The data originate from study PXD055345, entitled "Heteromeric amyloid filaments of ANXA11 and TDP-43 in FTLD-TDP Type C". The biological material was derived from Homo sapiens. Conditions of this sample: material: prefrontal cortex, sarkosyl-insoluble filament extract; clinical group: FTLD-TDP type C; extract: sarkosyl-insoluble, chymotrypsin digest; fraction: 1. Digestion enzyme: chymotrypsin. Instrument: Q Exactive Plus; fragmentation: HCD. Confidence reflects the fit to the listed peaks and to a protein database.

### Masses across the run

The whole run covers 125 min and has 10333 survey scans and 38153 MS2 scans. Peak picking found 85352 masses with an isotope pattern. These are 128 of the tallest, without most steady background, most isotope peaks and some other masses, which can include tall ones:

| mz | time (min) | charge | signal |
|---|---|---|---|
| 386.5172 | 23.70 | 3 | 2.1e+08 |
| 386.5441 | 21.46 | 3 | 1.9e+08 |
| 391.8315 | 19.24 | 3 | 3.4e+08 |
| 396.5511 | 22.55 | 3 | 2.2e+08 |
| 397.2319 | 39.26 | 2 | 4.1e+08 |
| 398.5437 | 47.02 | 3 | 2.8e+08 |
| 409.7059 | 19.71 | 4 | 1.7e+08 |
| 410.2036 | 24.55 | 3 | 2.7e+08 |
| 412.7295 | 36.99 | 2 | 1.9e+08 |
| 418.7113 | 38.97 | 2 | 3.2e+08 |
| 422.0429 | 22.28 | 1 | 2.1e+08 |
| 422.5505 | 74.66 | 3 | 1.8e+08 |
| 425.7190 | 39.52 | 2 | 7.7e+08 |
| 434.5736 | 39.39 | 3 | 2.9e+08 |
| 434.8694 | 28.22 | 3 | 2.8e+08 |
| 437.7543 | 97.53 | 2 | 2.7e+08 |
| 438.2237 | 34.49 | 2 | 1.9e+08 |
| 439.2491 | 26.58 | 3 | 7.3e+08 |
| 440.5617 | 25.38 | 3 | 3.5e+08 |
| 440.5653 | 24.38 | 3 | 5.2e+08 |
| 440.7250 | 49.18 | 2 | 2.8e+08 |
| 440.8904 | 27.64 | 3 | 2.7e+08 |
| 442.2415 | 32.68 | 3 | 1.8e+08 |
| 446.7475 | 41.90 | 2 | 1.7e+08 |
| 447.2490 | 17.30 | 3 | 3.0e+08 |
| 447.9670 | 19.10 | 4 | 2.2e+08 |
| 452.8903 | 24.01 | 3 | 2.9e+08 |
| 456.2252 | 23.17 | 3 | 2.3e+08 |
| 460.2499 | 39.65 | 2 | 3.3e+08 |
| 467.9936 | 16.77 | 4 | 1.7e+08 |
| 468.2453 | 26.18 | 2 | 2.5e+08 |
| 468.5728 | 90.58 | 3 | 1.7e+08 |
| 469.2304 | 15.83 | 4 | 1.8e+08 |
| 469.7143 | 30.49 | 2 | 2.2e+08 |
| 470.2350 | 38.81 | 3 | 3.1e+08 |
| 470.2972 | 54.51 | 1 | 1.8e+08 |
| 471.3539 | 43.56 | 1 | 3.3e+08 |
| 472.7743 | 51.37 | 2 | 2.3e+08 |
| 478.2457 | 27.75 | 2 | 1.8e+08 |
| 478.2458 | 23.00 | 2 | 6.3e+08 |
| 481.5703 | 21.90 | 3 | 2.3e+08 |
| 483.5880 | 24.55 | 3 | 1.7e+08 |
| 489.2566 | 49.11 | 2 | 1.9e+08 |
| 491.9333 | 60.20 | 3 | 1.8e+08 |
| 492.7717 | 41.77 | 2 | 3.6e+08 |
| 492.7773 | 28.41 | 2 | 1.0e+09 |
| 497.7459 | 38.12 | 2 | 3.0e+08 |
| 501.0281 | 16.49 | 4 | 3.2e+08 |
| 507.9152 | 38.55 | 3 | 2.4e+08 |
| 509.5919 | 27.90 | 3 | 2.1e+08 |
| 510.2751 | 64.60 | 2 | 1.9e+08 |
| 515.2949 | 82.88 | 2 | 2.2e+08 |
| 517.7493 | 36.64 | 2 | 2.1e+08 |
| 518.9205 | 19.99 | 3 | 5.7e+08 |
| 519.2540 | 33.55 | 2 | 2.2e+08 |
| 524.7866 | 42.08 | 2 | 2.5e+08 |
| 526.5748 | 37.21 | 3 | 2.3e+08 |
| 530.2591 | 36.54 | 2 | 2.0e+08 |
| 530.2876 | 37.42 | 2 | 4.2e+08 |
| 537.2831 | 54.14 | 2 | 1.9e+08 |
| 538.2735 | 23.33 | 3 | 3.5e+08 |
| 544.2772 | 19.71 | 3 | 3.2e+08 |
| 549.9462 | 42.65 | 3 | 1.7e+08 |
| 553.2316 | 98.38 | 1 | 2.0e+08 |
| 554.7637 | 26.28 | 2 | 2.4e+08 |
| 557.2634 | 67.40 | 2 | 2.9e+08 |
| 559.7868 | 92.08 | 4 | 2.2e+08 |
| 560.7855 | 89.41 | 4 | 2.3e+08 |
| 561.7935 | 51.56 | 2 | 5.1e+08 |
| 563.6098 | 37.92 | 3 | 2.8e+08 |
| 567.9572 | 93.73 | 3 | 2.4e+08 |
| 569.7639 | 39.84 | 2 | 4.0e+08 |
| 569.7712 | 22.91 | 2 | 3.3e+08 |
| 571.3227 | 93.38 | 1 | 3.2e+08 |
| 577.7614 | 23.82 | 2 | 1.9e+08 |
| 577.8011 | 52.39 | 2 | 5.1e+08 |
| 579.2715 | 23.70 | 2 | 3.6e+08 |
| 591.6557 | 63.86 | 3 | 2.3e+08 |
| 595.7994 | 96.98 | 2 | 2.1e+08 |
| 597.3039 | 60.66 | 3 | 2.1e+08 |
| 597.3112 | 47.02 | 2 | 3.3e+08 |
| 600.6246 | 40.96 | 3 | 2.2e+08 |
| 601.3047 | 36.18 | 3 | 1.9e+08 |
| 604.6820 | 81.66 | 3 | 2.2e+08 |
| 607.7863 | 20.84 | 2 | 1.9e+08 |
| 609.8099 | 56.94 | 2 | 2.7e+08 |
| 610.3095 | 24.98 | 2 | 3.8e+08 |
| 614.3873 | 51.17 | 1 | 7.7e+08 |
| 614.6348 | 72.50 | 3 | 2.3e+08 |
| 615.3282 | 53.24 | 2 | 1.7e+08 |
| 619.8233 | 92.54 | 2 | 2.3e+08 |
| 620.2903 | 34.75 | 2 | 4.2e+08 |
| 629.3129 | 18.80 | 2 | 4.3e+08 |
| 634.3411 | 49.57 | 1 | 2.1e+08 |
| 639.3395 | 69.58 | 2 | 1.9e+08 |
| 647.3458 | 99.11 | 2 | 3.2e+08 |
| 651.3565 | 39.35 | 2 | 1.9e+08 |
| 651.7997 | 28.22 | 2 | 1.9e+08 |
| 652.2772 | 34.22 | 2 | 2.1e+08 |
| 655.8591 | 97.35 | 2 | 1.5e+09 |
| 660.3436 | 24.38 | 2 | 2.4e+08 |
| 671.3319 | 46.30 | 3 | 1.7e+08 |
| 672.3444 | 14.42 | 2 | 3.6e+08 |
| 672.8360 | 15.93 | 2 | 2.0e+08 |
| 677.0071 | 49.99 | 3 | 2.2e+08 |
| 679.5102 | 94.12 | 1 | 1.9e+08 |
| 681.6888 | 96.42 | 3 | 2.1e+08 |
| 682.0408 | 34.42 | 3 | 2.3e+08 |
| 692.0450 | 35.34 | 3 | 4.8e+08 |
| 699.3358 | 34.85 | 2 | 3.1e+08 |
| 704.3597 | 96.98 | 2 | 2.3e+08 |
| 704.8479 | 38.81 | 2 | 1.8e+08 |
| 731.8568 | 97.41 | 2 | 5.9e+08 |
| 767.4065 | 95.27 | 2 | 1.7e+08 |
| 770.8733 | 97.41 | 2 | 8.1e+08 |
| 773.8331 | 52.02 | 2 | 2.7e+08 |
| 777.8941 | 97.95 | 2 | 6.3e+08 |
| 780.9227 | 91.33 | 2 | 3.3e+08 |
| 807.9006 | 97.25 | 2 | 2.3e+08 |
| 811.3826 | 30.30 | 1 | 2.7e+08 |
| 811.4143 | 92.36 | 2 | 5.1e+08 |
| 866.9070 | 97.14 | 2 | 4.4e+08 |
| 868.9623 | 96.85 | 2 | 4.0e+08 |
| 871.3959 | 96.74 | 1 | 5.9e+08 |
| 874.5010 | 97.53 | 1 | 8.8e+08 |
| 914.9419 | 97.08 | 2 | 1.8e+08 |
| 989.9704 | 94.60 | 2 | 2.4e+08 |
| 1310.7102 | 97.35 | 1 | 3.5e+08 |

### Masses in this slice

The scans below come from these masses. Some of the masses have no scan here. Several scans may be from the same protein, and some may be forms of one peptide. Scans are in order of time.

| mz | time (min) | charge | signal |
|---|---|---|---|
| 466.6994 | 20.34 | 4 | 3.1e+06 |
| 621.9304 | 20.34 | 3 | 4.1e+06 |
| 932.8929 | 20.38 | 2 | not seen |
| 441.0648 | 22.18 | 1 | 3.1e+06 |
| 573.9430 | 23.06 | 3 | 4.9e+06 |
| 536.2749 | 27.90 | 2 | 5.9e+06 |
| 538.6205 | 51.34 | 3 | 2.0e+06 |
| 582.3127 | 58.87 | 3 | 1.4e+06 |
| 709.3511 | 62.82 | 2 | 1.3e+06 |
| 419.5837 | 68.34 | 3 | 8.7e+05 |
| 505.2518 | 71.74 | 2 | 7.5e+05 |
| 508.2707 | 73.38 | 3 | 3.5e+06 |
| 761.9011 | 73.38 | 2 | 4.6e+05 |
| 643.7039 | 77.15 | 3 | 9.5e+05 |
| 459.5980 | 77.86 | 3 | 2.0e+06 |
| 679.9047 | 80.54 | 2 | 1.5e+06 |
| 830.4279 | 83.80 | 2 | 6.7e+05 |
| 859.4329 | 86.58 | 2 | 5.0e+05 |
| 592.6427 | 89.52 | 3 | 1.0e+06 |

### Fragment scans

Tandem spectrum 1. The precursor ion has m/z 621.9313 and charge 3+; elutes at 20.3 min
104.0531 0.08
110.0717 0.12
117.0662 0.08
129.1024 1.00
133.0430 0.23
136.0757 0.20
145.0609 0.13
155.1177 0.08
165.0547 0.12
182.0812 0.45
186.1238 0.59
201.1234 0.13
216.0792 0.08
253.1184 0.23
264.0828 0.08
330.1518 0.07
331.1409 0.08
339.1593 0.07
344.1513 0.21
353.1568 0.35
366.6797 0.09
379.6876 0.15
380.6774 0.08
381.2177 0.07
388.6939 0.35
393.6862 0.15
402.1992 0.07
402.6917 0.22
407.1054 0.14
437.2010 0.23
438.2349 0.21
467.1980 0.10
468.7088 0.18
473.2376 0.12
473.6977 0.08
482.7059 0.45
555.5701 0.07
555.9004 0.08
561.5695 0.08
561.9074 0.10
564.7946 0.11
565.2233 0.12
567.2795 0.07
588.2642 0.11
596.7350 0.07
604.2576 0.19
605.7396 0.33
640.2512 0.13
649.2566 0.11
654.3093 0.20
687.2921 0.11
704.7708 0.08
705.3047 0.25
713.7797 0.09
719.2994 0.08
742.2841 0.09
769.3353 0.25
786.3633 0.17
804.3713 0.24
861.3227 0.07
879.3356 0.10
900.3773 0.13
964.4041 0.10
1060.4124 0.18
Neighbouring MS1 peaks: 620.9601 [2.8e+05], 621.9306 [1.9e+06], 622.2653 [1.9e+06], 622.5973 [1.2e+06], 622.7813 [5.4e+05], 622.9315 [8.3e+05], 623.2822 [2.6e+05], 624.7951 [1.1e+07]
Fragment ions:
- 104.0531: immonium M
- 110.0717: immonium H
- 117.0662: a2
- 133.0430: immonium C(cam)
- 136.0757: immonium Y
- 145.0609: b2
- 182.0812: y1
- 186.1238: internal GK
- 201.1234: internal TV
- 253.1184: y2
- 344.1513: b7-H2O++
- 353.1568: b7++
- 381.2177: y3
- 393.6862: b8-H2O++
- 402.1992: internal SEGK
- 402.6917: b8++
- 407.1054: internal C(cam)MD
- 438.2349: y4
- 467.1980: b5
- 473.6977: b9-H2O++
- 482.7059: b9++
- 567.2795: y5
- 596.7350: b11-H2O++
- 604.2576: b6
- 605.7396: b11++
- 640.2512: b12-H2O++
- 649.2566: b12++
- 654.3093: y6
- 687.2921: b7-H2O
- 704.7708: b13-H2O++
- 705.3047: b7
- 713.7797: b13++
- 742.2841: b14++
- 769.3353: y7
- 786.3633: b8-H2O
- 804.3713: b8
- 900.3773: y8
- 964.4041: b9
- 1060.4124: y9
Proposed peptides:
1. SGGQHHTVC(cam)MDSEGKAY: 99%

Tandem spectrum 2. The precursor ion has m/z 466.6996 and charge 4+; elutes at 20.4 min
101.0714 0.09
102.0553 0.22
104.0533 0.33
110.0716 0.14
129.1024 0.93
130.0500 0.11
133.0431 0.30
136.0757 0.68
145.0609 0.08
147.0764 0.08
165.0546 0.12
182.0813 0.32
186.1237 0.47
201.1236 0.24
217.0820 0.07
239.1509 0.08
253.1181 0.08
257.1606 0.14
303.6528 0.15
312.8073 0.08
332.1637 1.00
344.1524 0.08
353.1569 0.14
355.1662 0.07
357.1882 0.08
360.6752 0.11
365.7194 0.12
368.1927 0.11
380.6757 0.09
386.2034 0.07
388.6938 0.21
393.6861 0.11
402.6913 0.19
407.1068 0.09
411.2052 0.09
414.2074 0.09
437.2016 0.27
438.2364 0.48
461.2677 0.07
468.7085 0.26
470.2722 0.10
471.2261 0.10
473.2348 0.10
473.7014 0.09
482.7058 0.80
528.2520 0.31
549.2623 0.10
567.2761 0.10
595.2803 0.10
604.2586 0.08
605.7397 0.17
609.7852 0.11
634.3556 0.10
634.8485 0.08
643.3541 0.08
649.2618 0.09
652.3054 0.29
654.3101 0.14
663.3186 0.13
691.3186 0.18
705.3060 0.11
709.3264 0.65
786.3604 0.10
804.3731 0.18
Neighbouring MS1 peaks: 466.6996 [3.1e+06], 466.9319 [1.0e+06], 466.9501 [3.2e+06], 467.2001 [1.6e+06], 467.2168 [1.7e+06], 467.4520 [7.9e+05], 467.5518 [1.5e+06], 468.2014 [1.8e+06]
Same neutral mass as scan 1, at another charge and at about the same time. Shared peaks include that scan's b9++, b11++, b12++, y1, y2, y4, y5 and y6.
Fragment ions:
- 101.0714: immonium Q
- 102.0553: immonium E
- 104.0533: immonium M
- 110.0716: immonium H
- 133.0431: immonium C(cam)
- 136.0757: immonium Y
- 145.0609: b2
- 182.0813: y1
- 253.1181: y2
- 257.1606: internal GKA
- 344.1524: b7-H2O++
- 353.1569: b7++
- 386.2034: internal EGKA
- 393.6861: b8-H2O++
- 402.6913: b8++
- 407.1068: internal C(cam)MD
- 438.2364: y4
- 473.7014: b9-H2O++
- 482.7058: b9++
- 549.2623: y5-H2O
- 567.2761: y5
- 604.2586: b6
- 605.7397: b11++
- 649.2618: b12++
- 654.3101: y6
- 705.3060: b7
- 786.3604: b8-H2O
- 804.3731: b8
Proposed peptides:
1. SGGQHHTVC(cam)MDSEGKAY: 99%

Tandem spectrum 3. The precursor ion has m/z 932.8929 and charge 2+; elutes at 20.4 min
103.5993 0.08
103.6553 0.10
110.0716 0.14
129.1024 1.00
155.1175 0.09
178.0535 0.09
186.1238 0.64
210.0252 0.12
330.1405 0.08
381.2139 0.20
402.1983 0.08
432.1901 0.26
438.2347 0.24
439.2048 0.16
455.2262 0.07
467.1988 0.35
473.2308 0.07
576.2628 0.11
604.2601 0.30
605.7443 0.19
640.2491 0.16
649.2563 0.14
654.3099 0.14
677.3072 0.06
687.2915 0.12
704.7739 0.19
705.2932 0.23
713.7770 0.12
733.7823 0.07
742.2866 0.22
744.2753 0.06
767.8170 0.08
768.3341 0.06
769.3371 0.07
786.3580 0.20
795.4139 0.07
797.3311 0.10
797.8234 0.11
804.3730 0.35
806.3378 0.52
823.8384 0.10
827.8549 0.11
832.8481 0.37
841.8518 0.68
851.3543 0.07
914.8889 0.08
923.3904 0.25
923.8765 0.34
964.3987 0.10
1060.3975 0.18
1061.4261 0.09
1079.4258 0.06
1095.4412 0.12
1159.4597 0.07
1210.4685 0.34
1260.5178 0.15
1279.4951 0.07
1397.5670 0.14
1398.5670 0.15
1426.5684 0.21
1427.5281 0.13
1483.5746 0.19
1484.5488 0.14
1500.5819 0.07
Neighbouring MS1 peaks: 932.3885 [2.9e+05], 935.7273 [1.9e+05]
Fragment ions:
- 110.0716: immonium H
- 186.1238: internal GK
- 330.1405: b4
- 381.2139: y3
- 402.1983: internal SEGK
- 438.2347: y4
- 439.2048: a5
- 467.1988: b5
- 576.2628: a6
- 604.2601: b6
- 605.7443: b11++
- 640.2491: b12-H2O++
- 649.2563: b12++
- 654.3099: y6
- 677.3072: a7
- 687.2915: b7-H2O
- 704.7739: b13-H2O++
- 705.2932: b7
- 713.7770: b13++
- 733.7823: b14-NH3++
- 742.2866: b14++
- 767.8170: y13++
- 769.3371: y7
- 786.3580: b8-H2O
- 797.3311: b15-H2O++
- 797.8234: b15-NH3++
- 804.3730: b8
- 806.3378: b15++
- 832.8481: b16-H2O++
- 841.8518: b16++
- 851.3543: y15-H2O++
- 923.3904: precursor-H2O++
- 923.8765: precursor-NH3++
- 964.3987: b9
- 1060.3975: y9
- 1095.4412: b10
- 1159.4597: y10
- 1210.4685: b11
- 1260.5178: y11
- 1279.4951: b12-H2O
- 1397.5670: y12
- 1398.5670: y12 M+1
- 1426.5684: b13
- 1483.5746: b14
Proposed peptides:
1. SGGQHHTVC(cam)MDSEGKAY with an M+1 precursor: 99%

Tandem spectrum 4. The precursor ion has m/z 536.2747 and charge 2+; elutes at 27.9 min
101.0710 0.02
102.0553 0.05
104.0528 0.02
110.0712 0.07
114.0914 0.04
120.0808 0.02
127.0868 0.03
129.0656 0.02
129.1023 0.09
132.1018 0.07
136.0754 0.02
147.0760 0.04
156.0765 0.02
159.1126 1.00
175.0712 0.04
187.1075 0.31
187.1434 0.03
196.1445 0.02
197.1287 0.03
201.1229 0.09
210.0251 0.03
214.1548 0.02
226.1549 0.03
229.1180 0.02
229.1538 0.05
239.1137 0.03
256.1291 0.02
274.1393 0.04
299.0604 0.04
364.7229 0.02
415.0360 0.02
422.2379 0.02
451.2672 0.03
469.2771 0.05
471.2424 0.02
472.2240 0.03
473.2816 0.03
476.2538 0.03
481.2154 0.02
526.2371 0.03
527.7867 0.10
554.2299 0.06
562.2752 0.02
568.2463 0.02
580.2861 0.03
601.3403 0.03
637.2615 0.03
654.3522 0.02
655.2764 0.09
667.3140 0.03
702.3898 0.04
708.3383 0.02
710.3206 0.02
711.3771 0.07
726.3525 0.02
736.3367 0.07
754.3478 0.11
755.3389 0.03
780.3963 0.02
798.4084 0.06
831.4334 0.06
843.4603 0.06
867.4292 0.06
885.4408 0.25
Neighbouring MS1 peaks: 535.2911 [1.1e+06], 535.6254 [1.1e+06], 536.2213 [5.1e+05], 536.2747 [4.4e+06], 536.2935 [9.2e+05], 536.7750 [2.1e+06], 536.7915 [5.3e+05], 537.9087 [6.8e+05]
Fragment ions:
- 101.0710: immonium Q
- 110.0712: immonium H
- 114.0914: y1-H2O
- 132.1018: y1
- 147.0760: internal SS-CO
- 159.1126: a2
- 175.0712: internal SS
- 187.1075: b2
- 201.1229: internal TV
- 239.1137: internal HT
- 256.1291: b3-H2O
- 274.1393: b3
- 451.2672: y4-H2O
- 469.2771: y4
- 654.3522: y6
- 711.3771: y7
- 780.3963: y8-H2O
- 798.4084: y8
- 867.4292: y9-H2O
- 885.4408: y9
Proposed peptides:
1. SVSSGGQHTVL: 99%

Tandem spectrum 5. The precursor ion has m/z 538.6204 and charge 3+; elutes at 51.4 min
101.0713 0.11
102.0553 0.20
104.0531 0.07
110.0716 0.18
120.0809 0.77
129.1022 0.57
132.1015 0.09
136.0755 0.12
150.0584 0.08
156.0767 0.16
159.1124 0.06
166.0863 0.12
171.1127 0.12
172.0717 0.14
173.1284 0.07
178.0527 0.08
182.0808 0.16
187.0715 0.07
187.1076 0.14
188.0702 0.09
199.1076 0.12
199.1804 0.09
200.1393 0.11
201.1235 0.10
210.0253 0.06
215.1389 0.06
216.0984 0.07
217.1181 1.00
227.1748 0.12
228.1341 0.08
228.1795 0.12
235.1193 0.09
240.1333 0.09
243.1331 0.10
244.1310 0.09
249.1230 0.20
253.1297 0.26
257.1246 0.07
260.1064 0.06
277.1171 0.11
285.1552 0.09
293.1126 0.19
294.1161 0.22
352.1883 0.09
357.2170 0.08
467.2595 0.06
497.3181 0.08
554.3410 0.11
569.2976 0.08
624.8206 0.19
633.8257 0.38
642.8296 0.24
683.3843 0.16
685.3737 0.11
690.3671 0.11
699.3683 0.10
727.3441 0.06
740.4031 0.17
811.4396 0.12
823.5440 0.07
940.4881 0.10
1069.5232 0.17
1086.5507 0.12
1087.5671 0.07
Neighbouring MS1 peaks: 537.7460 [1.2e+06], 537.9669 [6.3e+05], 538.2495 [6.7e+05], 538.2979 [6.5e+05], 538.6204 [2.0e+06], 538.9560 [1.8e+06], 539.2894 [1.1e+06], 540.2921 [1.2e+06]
Fragment ions:
- 102.0553: y1-H2O
- 199.1076: y2-H2O
- 217.1181: y2
- 228.1341: internal GLG
- 497.3181: b5
- 554.3410: b6
- 633.8257: b13-H2O++
- 642.8296: b13++
- 683.3843: b7
- 690.3671: b14-H2O++
- 699.3683: b14++
- 740.4031: b8
- 811.4396: b9
- 940.4881: b10
- 1069.5232: b11
Proposed peptides:
1. GRLGLGEGAEEKSIPT: 99%

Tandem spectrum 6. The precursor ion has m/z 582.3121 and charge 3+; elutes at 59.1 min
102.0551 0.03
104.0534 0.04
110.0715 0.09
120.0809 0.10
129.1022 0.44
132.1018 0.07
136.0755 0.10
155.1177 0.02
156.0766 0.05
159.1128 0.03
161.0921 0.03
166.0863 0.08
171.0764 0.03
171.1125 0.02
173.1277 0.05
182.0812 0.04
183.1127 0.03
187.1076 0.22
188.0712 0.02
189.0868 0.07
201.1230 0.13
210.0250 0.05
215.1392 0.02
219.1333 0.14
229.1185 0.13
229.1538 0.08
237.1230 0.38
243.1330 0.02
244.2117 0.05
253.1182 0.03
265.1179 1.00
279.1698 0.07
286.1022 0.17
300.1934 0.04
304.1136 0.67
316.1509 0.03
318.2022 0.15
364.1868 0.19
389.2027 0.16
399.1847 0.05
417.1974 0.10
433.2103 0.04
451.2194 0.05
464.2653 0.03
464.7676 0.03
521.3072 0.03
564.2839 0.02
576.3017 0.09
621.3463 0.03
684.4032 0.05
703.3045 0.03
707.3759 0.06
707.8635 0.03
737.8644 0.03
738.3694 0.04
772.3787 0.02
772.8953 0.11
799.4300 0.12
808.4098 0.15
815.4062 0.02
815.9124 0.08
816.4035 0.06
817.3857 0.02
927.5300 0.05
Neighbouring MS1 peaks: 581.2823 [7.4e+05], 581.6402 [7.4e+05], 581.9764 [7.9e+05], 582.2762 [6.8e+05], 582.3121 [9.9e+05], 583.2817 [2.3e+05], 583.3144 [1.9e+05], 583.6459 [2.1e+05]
Fragment ions:
- 102.0551: immonium E
- 104.0534: immonium M
- 132.1018: y1
- 183.1127: b2-NH3
- 229.1538: y2
- 464.2653: y8++
- 464.7676: y8++ M+1
- 684.4032: y6
- 703.3045: b7
- 772.3787: y14++
- 799.4300: y7
- 816.4035: b8
- 927.5300: y8
Proposed peptides:
1. KAMGDAEIKDGERLPL with an M+2 precursor: 90%

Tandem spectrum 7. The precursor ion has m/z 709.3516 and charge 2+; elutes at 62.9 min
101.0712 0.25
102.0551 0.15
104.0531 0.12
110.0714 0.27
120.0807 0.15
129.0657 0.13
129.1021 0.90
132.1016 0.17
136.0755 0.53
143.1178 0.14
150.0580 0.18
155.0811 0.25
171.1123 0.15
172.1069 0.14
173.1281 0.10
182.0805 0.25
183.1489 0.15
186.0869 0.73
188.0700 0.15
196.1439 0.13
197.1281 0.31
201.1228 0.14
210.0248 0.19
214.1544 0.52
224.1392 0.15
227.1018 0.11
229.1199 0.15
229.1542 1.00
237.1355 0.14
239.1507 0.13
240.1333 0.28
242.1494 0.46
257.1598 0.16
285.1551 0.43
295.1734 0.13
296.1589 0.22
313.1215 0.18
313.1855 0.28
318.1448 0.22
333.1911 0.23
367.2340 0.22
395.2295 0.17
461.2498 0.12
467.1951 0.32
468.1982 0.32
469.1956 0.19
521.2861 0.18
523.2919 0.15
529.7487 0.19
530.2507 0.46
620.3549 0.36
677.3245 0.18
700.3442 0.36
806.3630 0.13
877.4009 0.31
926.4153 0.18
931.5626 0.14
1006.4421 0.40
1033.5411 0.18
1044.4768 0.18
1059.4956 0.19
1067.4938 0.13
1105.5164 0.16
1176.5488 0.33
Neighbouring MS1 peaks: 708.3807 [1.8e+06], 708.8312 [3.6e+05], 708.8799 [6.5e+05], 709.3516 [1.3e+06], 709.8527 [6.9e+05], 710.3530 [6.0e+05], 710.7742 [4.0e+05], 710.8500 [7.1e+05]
Fragment ions:
- 101.0712: a1
- 102.0551: immonium E
- 214.1544: a2
- 224.1392: b2-H2O
- 242.1494: b2
- 295.1734: b3-H2O
- 296.1589: b3-NH3
- 313.1855: b3
- 333.1911: y2
- 395.2295: b4-NH3
- 461.2498: y3
- 677.3245: y5
- 700.3442: precursor-H2O++
- 806.3630: y6
- 877.4009: y7
- 1006.4421: y8
- 1067.4938: b10-H2O
- 1105.5164: y9
- 1176.5488: y10
Proposed peptides:
1. QLAVEAESEQKW: 99%

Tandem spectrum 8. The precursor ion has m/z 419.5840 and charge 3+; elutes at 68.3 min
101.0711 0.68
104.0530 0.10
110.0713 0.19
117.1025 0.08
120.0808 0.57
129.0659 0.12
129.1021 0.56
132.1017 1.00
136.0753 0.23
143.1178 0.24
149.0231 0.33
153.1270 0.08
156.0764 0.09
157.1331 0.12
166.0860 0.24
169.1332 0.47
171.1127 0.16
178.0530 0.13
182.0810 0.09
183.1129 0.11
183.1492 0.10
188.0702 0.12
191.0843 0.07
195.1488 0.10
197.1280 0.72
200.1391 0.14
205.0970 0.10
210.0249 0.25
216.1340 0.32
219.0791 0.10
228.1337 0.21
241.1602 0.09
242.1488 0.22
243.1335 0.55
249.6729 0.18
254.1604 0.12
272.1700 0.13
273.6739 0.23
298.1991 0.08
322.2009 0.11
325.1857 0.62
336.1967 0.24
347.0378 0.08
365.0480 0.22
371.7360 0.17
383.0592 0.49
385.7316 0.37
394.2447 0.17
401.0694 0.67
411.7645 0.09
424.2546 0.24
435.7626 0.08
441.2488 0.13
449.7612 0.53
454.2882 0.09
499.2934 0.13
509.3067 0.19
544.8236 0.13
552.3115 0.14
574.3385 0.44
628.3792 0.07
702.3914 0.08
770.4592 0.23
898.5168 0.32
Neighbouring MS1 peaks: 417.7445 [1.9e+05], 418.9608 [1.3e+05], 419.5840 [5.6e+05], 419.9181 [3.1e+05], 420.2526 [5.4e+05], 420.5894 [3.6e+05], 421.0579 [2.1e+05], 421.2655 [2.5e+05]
Fragment ions:
- 101.0711: immonium Q
- 104.0530: immonium M
- 129.1021: b2++
- 132.1017: y1
- 242.1488: y2-H2O
- 243.1335: y2-NH3
- 325.1857: internal PVQ
- 336.1967: b6++
- 385.7316: b7++
- 424.2546: internal VPVQ
- 441.2488: b8-NH3++
- 449.7612: b8++
- 499.2934: b9++
- 552.3115: internal PVQVQ
- 574.3385: b5
- 770.4592: b7
- 898.5168: b8
Proposed peptides:
1. KKSMVPVQVQL: 99%

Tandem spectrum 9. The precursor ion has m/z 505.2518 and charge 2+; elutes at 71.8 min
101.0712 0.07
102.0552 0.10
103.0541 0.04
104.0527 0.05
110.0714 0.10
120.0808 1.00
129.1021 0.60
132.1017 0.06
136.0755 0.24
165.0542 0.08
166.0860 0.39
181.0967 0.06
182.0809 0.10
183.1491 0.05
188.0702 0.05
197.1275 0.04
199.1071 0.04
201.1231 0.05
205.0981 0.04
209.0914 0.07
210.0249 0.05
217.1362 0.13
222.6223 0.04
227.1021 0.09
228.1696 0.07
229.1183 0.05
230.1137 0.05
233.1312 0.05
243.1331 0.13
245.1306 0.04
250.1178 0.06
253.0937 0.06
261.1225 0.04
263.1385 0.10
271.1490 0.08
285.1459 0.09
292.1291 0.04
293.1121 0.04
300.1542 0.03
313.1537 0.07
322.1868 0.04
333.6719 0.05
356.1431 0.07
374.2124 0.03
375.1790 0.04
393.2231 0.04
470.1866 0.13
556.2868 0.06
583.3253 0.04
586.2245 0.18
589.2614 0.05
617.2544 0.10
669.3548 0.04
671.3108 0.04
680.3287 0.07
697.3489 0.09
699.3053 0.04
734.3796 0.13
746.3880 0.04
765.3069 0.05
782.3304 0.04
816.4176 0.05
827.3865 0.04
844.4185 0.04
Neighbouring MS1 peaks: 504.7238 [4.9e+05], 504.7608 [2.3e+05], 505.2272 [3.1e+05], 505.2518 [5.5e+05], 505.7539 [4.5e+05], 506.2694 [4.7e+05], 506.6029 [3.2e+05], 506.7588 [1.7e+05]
Fragment ions:
- 102.0552: immonium E
- 120.0808: immonium F
- 166.0860: y1
- 228.1696: b2
- 313.1537: y2
- 356.1431: internal PEE
- 470.1866: internal PEEN
- 617.2544: internal PEENF
- 669.3548: a6
- 680.3287: b6-NH3
- 697.3489: b6
- 765.3069: y6-NH3
- 782.3304: y6
- 816.4176: a7
- 827.3865: b7-NH3
- 844.4185: b7
Proposed peptides:
1. KVPEENFF: 90%

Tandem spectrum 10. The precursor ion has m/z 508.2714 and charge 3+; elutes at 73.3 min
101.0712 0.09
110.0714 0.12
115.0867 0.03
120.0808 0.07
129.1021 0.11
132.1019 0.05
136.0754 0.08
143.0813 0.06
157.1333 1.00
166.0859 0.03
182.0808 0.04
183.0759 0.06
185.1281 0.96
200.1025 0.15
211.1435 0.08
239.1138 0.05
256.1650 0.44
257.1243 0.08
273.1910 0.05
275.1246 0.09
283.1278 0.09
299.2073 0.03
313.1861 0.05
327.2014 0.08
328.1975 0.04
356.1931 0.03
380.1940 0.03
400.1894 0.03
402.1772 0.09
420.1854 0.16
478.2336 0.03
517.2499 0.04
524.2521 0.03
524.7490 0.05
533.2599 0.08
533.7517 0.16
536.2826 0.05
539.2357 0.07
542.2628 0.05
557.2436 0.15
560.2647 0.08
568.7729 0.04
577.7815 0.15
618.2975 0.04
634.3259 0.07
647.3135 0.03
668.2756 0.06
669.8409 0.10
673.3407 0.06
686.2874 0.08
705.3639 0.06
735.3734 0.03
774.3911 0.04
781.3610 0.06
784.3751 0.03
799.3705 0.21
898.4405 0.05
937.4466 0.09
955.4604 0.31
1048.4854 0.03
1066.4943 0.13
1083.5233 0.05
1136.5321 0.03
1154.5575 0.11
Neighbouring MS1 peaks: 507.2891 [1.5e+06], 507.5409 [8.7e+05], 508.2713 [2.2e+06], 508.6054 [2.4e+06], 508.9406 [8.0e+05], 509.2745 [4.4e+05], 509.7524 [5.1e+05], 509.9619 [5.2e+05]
Fragment ions:
- 101.0712: immonium Q
- 110.0714: immonium H
- 115.0867: internal AA-CO
- 136.0754: immonium Y
- 143.0813: internal AA
- 157.1333: a2
- 182.0808: y1
- 185.1281: b2
- 200.1025: internal AQ
- 239.1138: internal HT
- 256.1650: b3
- 257.1243: internal AQG
- 275.1246: internal HH
- 283.1278: y2
- 313.1861: internal LAQ
- 327.2014: internal AALA
- 356.1931: internal AQGV
- 380.1940: internal LEH
- 400.1894: y6++
- 402.1772: y3-H2O
- 420.1854: y3
- 478.2336: y8++
- 517.2499: internal LEHH
- 533.2599: y9-H2O++
- 533.7517: y9-NH3++
- 539.2357: y4-H2O
- 542.2628: y9++
- 557.2436: y4
- 568.7729: y10-H2O++
- 577.7815: y10++
- 634.3259: y11++
- 668.2756: y5-H2O
- 669.8409: y12++
- 686.2874: y5
- 705.3639: y13++
- 781.3610: y6-H2O
- 799.3705: y6
- 898.4405: y7
- 937.4466: y8-H2O
- 955.4604: y8
- 1066.4943: y9-NH3
- 1083.5233: y9
- 1154.5575: y10
Proposed peptides:
1. LAALAQGVLEHHTY: 99%

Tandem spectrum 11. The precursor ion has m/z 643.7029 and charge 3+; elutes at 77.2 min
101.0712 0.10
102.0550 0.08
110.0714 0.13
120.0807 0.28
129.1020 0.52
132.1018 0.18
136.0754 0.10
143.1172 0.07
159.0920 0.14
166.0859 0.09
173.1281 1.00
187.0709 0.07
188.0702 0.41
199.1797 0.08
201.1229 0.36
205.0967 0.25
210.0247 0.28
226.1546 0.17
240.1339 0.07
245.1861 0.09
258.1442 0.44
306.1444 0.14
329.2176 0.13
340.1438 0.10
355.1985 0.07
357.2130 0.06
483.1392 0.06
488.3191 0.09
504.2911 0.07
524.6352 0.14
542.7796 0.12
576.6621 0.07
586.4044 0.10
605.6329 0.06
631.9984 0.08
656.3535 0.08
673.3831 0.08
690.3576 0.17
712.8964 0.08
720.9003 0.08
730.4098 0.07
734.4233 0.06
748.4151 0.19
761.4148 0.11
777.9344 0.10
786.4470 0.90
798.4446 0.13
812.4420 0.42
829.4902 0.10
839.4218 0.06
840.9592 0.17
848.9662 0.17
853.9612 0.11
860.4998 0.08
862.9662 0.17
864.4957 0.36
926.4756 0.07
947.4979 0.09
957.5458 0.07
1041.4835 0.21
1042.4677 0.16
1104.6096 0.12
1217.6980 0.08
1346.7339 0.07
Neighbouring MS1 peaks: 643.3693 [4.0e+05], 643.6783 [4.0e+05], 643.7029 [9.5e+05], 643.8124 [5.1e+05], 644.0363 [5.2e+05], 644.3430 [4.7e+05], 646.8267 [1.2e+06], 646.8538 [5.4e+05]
Fragment ions:
- 101.0712: immonium Q
- 102.0550: immonium E
- 120.0807: immonium F
- 132.1018: y1
- 173.1281: a2
- 201.1229: b2
- 226.1546: internal PK
- 240.1339: b3-H2O
- 258.1442: b3
- 329.2176: a4
- 355.1985: internal PKE
- 357.2130: b4
- 576.6621: y15+++
- 586.4044: y5
- 777.9344: y13-NH3++
- 786.4470: y13++
- 829.4902: y7
- 864.4957: y15++
- 957.5458: y8
- 1104.6096: y9
- 1217.6980: y10
- 1346.7339: y11
Proposed peptides:
1. TVGVPKEIFQNEKRVAL with an M+1 precursor: 99%

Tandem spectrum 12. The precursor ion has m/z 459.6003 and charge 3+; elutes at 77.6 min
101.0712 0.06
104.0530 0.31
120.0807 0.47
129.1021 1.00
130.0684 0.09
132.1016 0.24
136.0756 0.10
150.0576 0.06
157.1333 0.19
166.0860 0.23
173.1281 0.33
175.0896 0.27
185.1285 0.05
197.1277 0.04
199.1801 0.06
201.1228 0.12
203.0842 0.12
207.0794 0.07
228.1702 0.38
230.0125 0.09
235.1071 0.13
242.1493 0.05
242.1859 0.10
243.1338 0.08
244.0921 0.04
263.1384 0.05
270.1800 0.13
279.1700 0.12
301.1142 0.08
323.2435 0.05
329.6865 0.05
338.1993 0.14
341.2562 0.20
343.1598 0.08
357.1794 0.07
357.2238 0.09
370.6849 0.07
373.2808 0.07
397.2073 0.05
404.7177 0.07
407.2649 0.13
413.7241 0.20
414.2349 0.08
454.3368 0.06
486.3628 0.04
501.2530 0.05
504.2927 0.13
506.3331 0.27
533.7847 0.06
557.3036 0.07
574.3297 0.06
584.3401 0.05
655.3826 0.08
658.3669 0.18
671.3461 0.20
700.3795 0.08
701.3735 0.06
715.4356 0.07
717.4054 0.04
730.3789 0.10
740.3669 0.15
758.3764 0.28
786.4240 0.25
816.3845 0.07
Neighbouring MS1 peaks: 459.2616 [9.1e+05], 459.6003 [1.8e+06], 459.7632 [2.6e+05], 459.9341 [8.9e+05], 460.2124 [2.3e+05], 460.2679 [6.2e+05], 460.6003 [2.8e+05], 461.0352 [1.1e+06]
Fragment ions:
- 120.0807: immonium F
- 157.1333: a2
- 166.0860: y1
- 185.1285: b2
- 279.1700: y2
- 341.2562: internal IVK
- 370.6849: b7-H2O++
- 407.2649: y3
- 414.2349: internal NSIV
- 454.3368: internal IVKI
- 506.3331: y4
- 557.3036: b5
- 671.3461: b6
- 730.3789: a7
- 740.3669: b7-H2O
- 758.3764: b7
Proposed peptides:
1. AIRESNSIVKIF: 99%

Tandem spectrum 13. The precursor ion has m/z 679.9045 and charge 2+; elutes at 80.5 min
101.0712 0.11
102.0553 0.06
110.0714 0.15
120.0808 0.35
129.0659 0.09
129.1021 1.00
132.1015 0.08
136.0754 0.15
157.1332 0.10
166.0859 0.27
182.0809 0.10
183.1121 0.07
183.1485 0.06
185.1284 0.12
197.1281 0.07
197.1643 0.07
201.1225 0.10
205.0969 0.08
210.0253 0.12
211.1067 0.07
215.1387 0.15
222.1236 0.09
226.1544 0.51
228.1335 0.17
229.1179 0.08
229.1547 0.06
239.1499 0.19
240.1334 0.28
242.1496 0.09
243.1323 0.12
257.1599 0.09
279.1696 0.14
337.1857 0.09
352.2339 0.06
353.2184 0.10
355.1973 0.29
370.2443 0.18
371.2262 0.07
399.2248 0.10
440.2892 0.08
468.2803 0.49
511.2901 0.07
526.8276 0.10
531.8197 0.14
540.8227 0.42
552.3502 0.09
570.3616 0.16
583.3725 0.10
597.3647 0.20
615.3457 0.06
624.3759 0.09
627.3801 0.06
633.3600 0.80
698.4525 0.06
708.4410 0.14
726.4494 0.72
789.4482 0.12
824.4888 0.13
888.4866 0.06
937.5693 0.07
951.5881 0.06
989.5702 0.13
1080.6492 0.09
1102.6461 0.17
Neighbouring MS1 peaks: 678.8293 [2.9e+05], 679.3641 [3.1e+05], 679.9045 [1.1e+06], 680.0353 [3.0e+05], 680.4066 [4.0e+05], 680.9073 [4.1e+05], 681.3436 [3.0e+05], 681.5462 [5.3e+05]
Fragment ions:
- 101.0712: immonium Q
- 102.0553: immonium E
- 120.0808: immonium F
- 166.0859: y1
- 183.1121: internal TV-H2O
- 197.1281: internal VP
- 201.1225: internal TV
- 215.1387: internal LT
- 226.1544: internal PK
- 239.1499: b2-H2O
- 240.1334: b2-NH3
- 242.1496: internal QL
- 243.1323: internal EI
- 257.1599: b2
- 279.1696: y2
- 337.1857: internal PKE-H2O
- 352.2339: b3-H2O
- 353.2184: b3-NH3
- 355.1973: internal PKE
- 370.2443: b3
- 371.2262: internal KEI
- 468.2803: internal PKEI
- 531.8197: b10-H2O++
- 540.8227: b10++
- 552.3502: b5-H2O
- 570.3616: b5
- 597.3647: b11++
- 615.3457: y5-H2O
- 627.3801: b6
- 633.3600: y5
- 698.4525: a7
- 708.4410: b7-H2O
- 726.4494: b7
- 789.4482: y7
- 951.5881: b9
- 989.5702: y9
- 1102.6461: y10
Proposed peptides:
1. KQLTVGVPKEIF: 99%

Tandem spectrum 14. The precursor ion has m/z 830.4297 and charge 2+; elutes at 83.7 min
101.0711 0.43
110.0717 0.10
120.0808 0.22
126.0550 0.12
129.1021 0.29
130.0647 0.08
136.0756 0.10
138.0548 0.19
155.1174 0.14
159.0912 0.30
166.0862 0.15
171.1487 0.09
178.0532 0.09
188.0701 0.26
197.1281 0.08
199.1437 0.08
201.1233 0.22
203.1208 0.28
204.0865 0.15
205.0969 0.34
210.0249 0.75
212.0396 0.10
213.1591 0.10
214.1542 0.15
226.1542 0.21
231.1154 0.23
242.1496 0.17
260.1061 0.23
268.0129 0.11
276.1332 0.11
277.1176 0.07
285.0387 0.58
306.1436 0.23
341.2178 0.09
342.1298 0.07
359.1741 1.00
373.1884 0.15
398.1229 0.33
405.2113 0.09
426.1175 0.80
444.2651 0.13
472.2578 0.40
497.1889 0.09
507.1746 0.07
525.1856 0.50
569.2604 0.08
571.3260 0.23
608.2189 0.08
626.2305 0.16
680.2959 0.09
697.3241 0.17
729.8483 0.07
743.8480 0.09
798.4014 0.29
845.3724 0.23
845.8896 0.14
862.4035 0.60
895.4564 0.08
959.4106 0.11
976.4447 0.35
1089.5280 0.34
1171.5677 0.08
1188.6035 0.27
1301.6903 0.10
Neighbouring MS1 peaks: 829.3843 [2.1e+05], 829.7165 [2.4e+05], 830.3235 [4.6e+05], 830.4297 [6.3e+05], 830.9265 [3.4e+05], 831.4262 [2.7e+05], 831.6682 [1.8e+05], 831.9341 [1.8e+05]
Fragment ions:
- 101.0711: immonium Q
- 120.0808: immonium F
- 166.0862: y1
- 203.1208: a2
- 231.1154: b2
- 276.1332: y2-H2O
- 277.1176: y2-NH3
- 341.2178: internal QIV
- 359.1741: b3
- 373.1884: internal MQI
- 444.2651: a4
- 472.2578: b4
- 571.3260: b5
- 697.3241: internal PKDNNQ
- 845.3724: y7-NH3
- 862.4035: y7
- 959.4106: y8-NH3
- 976.4447: y8
- 1089.5280: y9
- 1171.5677: y10-NH3
- 1188.6035: y10
- 1301.6903: y11
Proposed peptides:
1. VMQIVINPKDNNQF: 99%

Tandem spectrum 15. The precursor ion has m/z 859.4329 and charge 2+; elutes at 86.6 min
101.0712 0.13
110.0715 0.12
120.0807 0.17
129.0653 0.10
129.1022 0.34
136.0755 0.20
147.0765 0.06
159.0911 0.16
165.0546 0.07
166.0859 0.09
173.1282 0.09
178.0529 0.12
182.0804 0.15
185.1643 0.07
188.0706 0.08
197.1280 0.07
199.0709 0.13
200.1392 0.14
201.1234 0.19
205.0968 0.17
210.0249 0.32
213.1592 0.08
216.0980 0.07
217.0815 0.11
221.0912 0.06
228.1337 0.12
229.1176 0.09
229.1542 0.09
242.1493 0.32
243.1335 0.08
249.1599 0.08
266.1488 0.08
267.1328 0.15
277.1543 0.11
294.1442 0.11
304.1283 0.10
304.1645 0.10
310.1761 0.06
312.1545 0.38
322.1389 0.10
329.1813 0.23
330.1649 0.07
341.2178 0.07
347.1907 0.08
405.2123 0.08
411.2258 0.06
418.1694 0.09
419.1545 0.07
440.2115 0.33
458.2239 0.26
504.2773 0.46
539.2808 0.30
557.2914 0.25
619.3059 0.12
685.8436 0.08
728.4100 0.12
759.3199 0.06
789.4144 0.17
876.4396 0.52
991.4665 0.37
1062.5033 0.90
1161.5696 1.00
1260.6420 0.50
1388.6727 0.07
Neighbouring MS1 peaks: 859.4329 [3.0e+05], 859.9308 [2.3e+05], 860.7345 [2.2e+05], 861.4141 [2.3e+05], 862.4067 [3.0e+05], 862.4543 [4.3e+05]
Fragment ions:
- 101.0712: immonium Q
- 173.1282: internal SL-CO
- 199.0709: b2-H2O
- 200.1392: internal QV-CO
- 201.1234: internal SL
- 217.0815: b2
- 228.1337: internal QV
- 229.1176: internal LD
- 242.1493: internal LQ
- 243.1335: y2-H2O
- 312.1545: b3-H2O
- 329.1813: internal SLQ
- 330.1649: b3
- 341.2178: internal LQV
- 440.2115: b4-H2O
- 458.2239: b4
- 504.2773: y4
- 539.2808: b5-H2O
- 557.2914: b5
- 619.3059: y5
- 685.8436: y13-H2O++
- 789.4144: y7
- 876.4396: y8
- 991.4665: y9
- 1062.5033: y10
- 1161.5696: y11
- 1260.6420: y12
Proposed peptides:
1. ESLQVVADSGLDSREL: 99%

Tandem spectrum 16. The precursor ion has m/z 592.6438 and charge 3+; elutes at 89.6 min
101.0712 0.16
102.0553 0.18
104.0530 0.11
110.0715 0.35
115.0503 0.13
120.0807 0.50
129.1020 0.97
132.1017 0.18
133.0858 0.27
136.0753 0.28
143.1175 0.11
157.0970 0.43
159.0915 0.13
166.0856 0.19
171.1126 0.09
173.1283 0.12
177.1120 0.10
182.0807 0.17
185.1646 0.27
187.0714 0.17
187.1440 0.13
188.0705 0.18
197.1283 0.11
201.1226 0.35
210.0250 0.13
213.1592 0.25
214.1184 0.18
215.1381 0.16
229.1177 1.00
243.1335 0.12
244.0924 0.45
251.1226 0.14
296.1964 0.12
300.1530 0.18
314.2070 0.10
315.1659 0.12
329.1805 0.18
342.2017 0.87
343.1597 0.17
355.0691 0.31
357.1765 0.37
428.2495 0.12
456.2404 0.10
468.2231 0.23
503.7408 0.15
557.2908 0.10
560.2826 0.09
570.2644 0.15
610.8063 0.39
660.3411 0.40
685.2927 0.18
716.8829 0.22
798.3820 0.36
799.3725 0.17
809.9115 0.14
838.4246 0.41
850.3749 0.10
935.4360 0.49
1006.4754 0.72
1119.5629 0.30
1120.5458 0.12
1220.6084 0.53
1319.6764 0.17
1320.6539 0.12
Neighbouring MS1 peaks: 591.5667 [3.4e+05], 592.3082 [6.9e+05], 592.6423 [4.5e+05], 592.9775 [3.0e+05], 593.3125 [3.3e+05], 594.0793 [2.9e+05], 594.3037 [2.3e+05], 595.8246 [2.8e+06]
Fragment ions:
- 102.0553: immonium E
- 104.0530: immonium M
- 110.0715: immonium H
- 115.0503: internal GG
- 129.1020: a2
- 136.0753: immonium Y
- 157.0970: b2
- 173.1283: internal VT-CO
- 182.0807: y1
- 185.1646: internal IV-CO
- 187.0714: internal GE
- 187.1440: internal TI-CO
- 197.1283: internal TI-H2O
- 201.1226: internal VT
- 213.1592: internal IV
- 214.1184: b3
- 215.1381: internal TI
- 229.1177: internal LD
- 243.1335: internal EI
- 244.0924: internal GGE
- 296.1964: internal IVT-H2O
- 300.1530: internal GEI
- 314.2070: internal IVT
- 315.1659: a4
- 342.2017: internal EIV
- 343.1597: b4
- 357.1765: internal GGEI
- 428.2495: a5
- 456.2404: b5
- 468.2231: y7++
- 503.7408: y8++
- 560.2826: y9++
- 570.2644: y4
- 610.8063: y10++
- 660.3411: y11++
- 685.2927: y5
- 716.8829: y12++
- 798.3820: y6
- 809.9115: y14++
- 838.4246: y15++
- 935.4360: y7
- 1006.4754: y8
- 1119.5629: y9
- 1220.6084: y10
- 1319.6764: y11
Proposed peptides:
1. VGGEIVTIAHLDRTMY with an M+1 precursor: 99%

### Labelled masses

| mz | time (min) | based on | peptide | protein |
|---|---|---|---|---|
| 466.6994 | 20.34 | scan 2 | SGGQHHTVC(cam)MDSEGKAY | RCC1 |
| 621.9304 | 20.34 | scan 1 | SGGQHHTVC(cam)MDSEGKAY | RCC1 |
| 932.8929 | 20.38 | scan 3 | SGGQHHTVC(cam)MDSEGKAY with an M+1 precursor | RCC1 |
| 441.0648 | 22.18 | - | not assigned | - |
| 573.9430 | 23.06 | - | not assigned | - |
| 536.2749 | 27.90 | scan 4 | SVSSGGQHTVL | RCC1 |
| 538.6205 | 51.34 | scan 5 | GRLGLGEGAEEKSIPT | RCC1 |
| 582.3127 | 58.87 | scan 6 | KAMGDAEIKDGERLPL with an M+2 precursor | COPB2 |
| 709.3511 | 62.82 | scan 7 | QLAVEAESEQKW | COPB2 |
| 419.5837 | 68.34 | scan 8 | KKSMVPVQVQL | RCC1 |
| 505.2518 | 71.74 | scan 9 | KVPEENFF | NARS2 |
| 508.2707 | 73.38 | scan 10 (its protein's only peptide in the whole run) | LAALAQGVLEHHTY | GPAA1 (rests on one peptide) |
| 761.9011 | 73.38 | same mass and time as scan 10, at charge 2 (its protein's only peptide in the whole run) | LAALAQGVLEHHTY | GPAA1 (rests on one peptide) |
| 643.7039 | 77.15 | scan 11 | TVGVPKEIFQNEKRVAL with an M+1 precursor | NNT |
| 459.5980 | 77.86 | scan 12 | AIRESNSIVKIF | COPB2 |
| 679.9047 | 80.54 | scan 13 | KQLTVGVPKEIF | NNT |
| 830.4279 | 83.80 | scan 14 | VMQIVINPKDNNQF | COPB2 |
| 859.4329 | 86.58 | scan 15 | ESLQVVADSGLDSREL | NARS2 |
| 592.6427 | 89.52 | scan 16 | VGGEIVTIAHLDRTMY with an M+1 precursor | COPB2 |

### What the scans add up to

- Scans 1, 2, 3, 4, 5 and 8: 4 peptides of Regulator of chromosome condensation (RCC1, P18754). These scans cover residues 160-170, 300-316, 324-339 and 403-413 of its 421 residues.
- Scans 6, 7, 12, 14 and 16: 5 peptides of Coatomer subunit beta' (COPB2, P35606). These scans cover residues 145-158, 328-343, 404-415, 547-562 and 659-670 of its 906 residues.
- Scans 9 and 15: 2 peptides of Asparaginyl-tRNA synthetase (NARS2, Q96I59). These scans cover residues 71-86 and 204-211 of its 477 residues.
- Scans 11 and 13: 2 peptides of NAD(P) transhydrogenase, mitochondrial (NNT, Q13423). These scans cover residues 55-74 of its 1086 residues.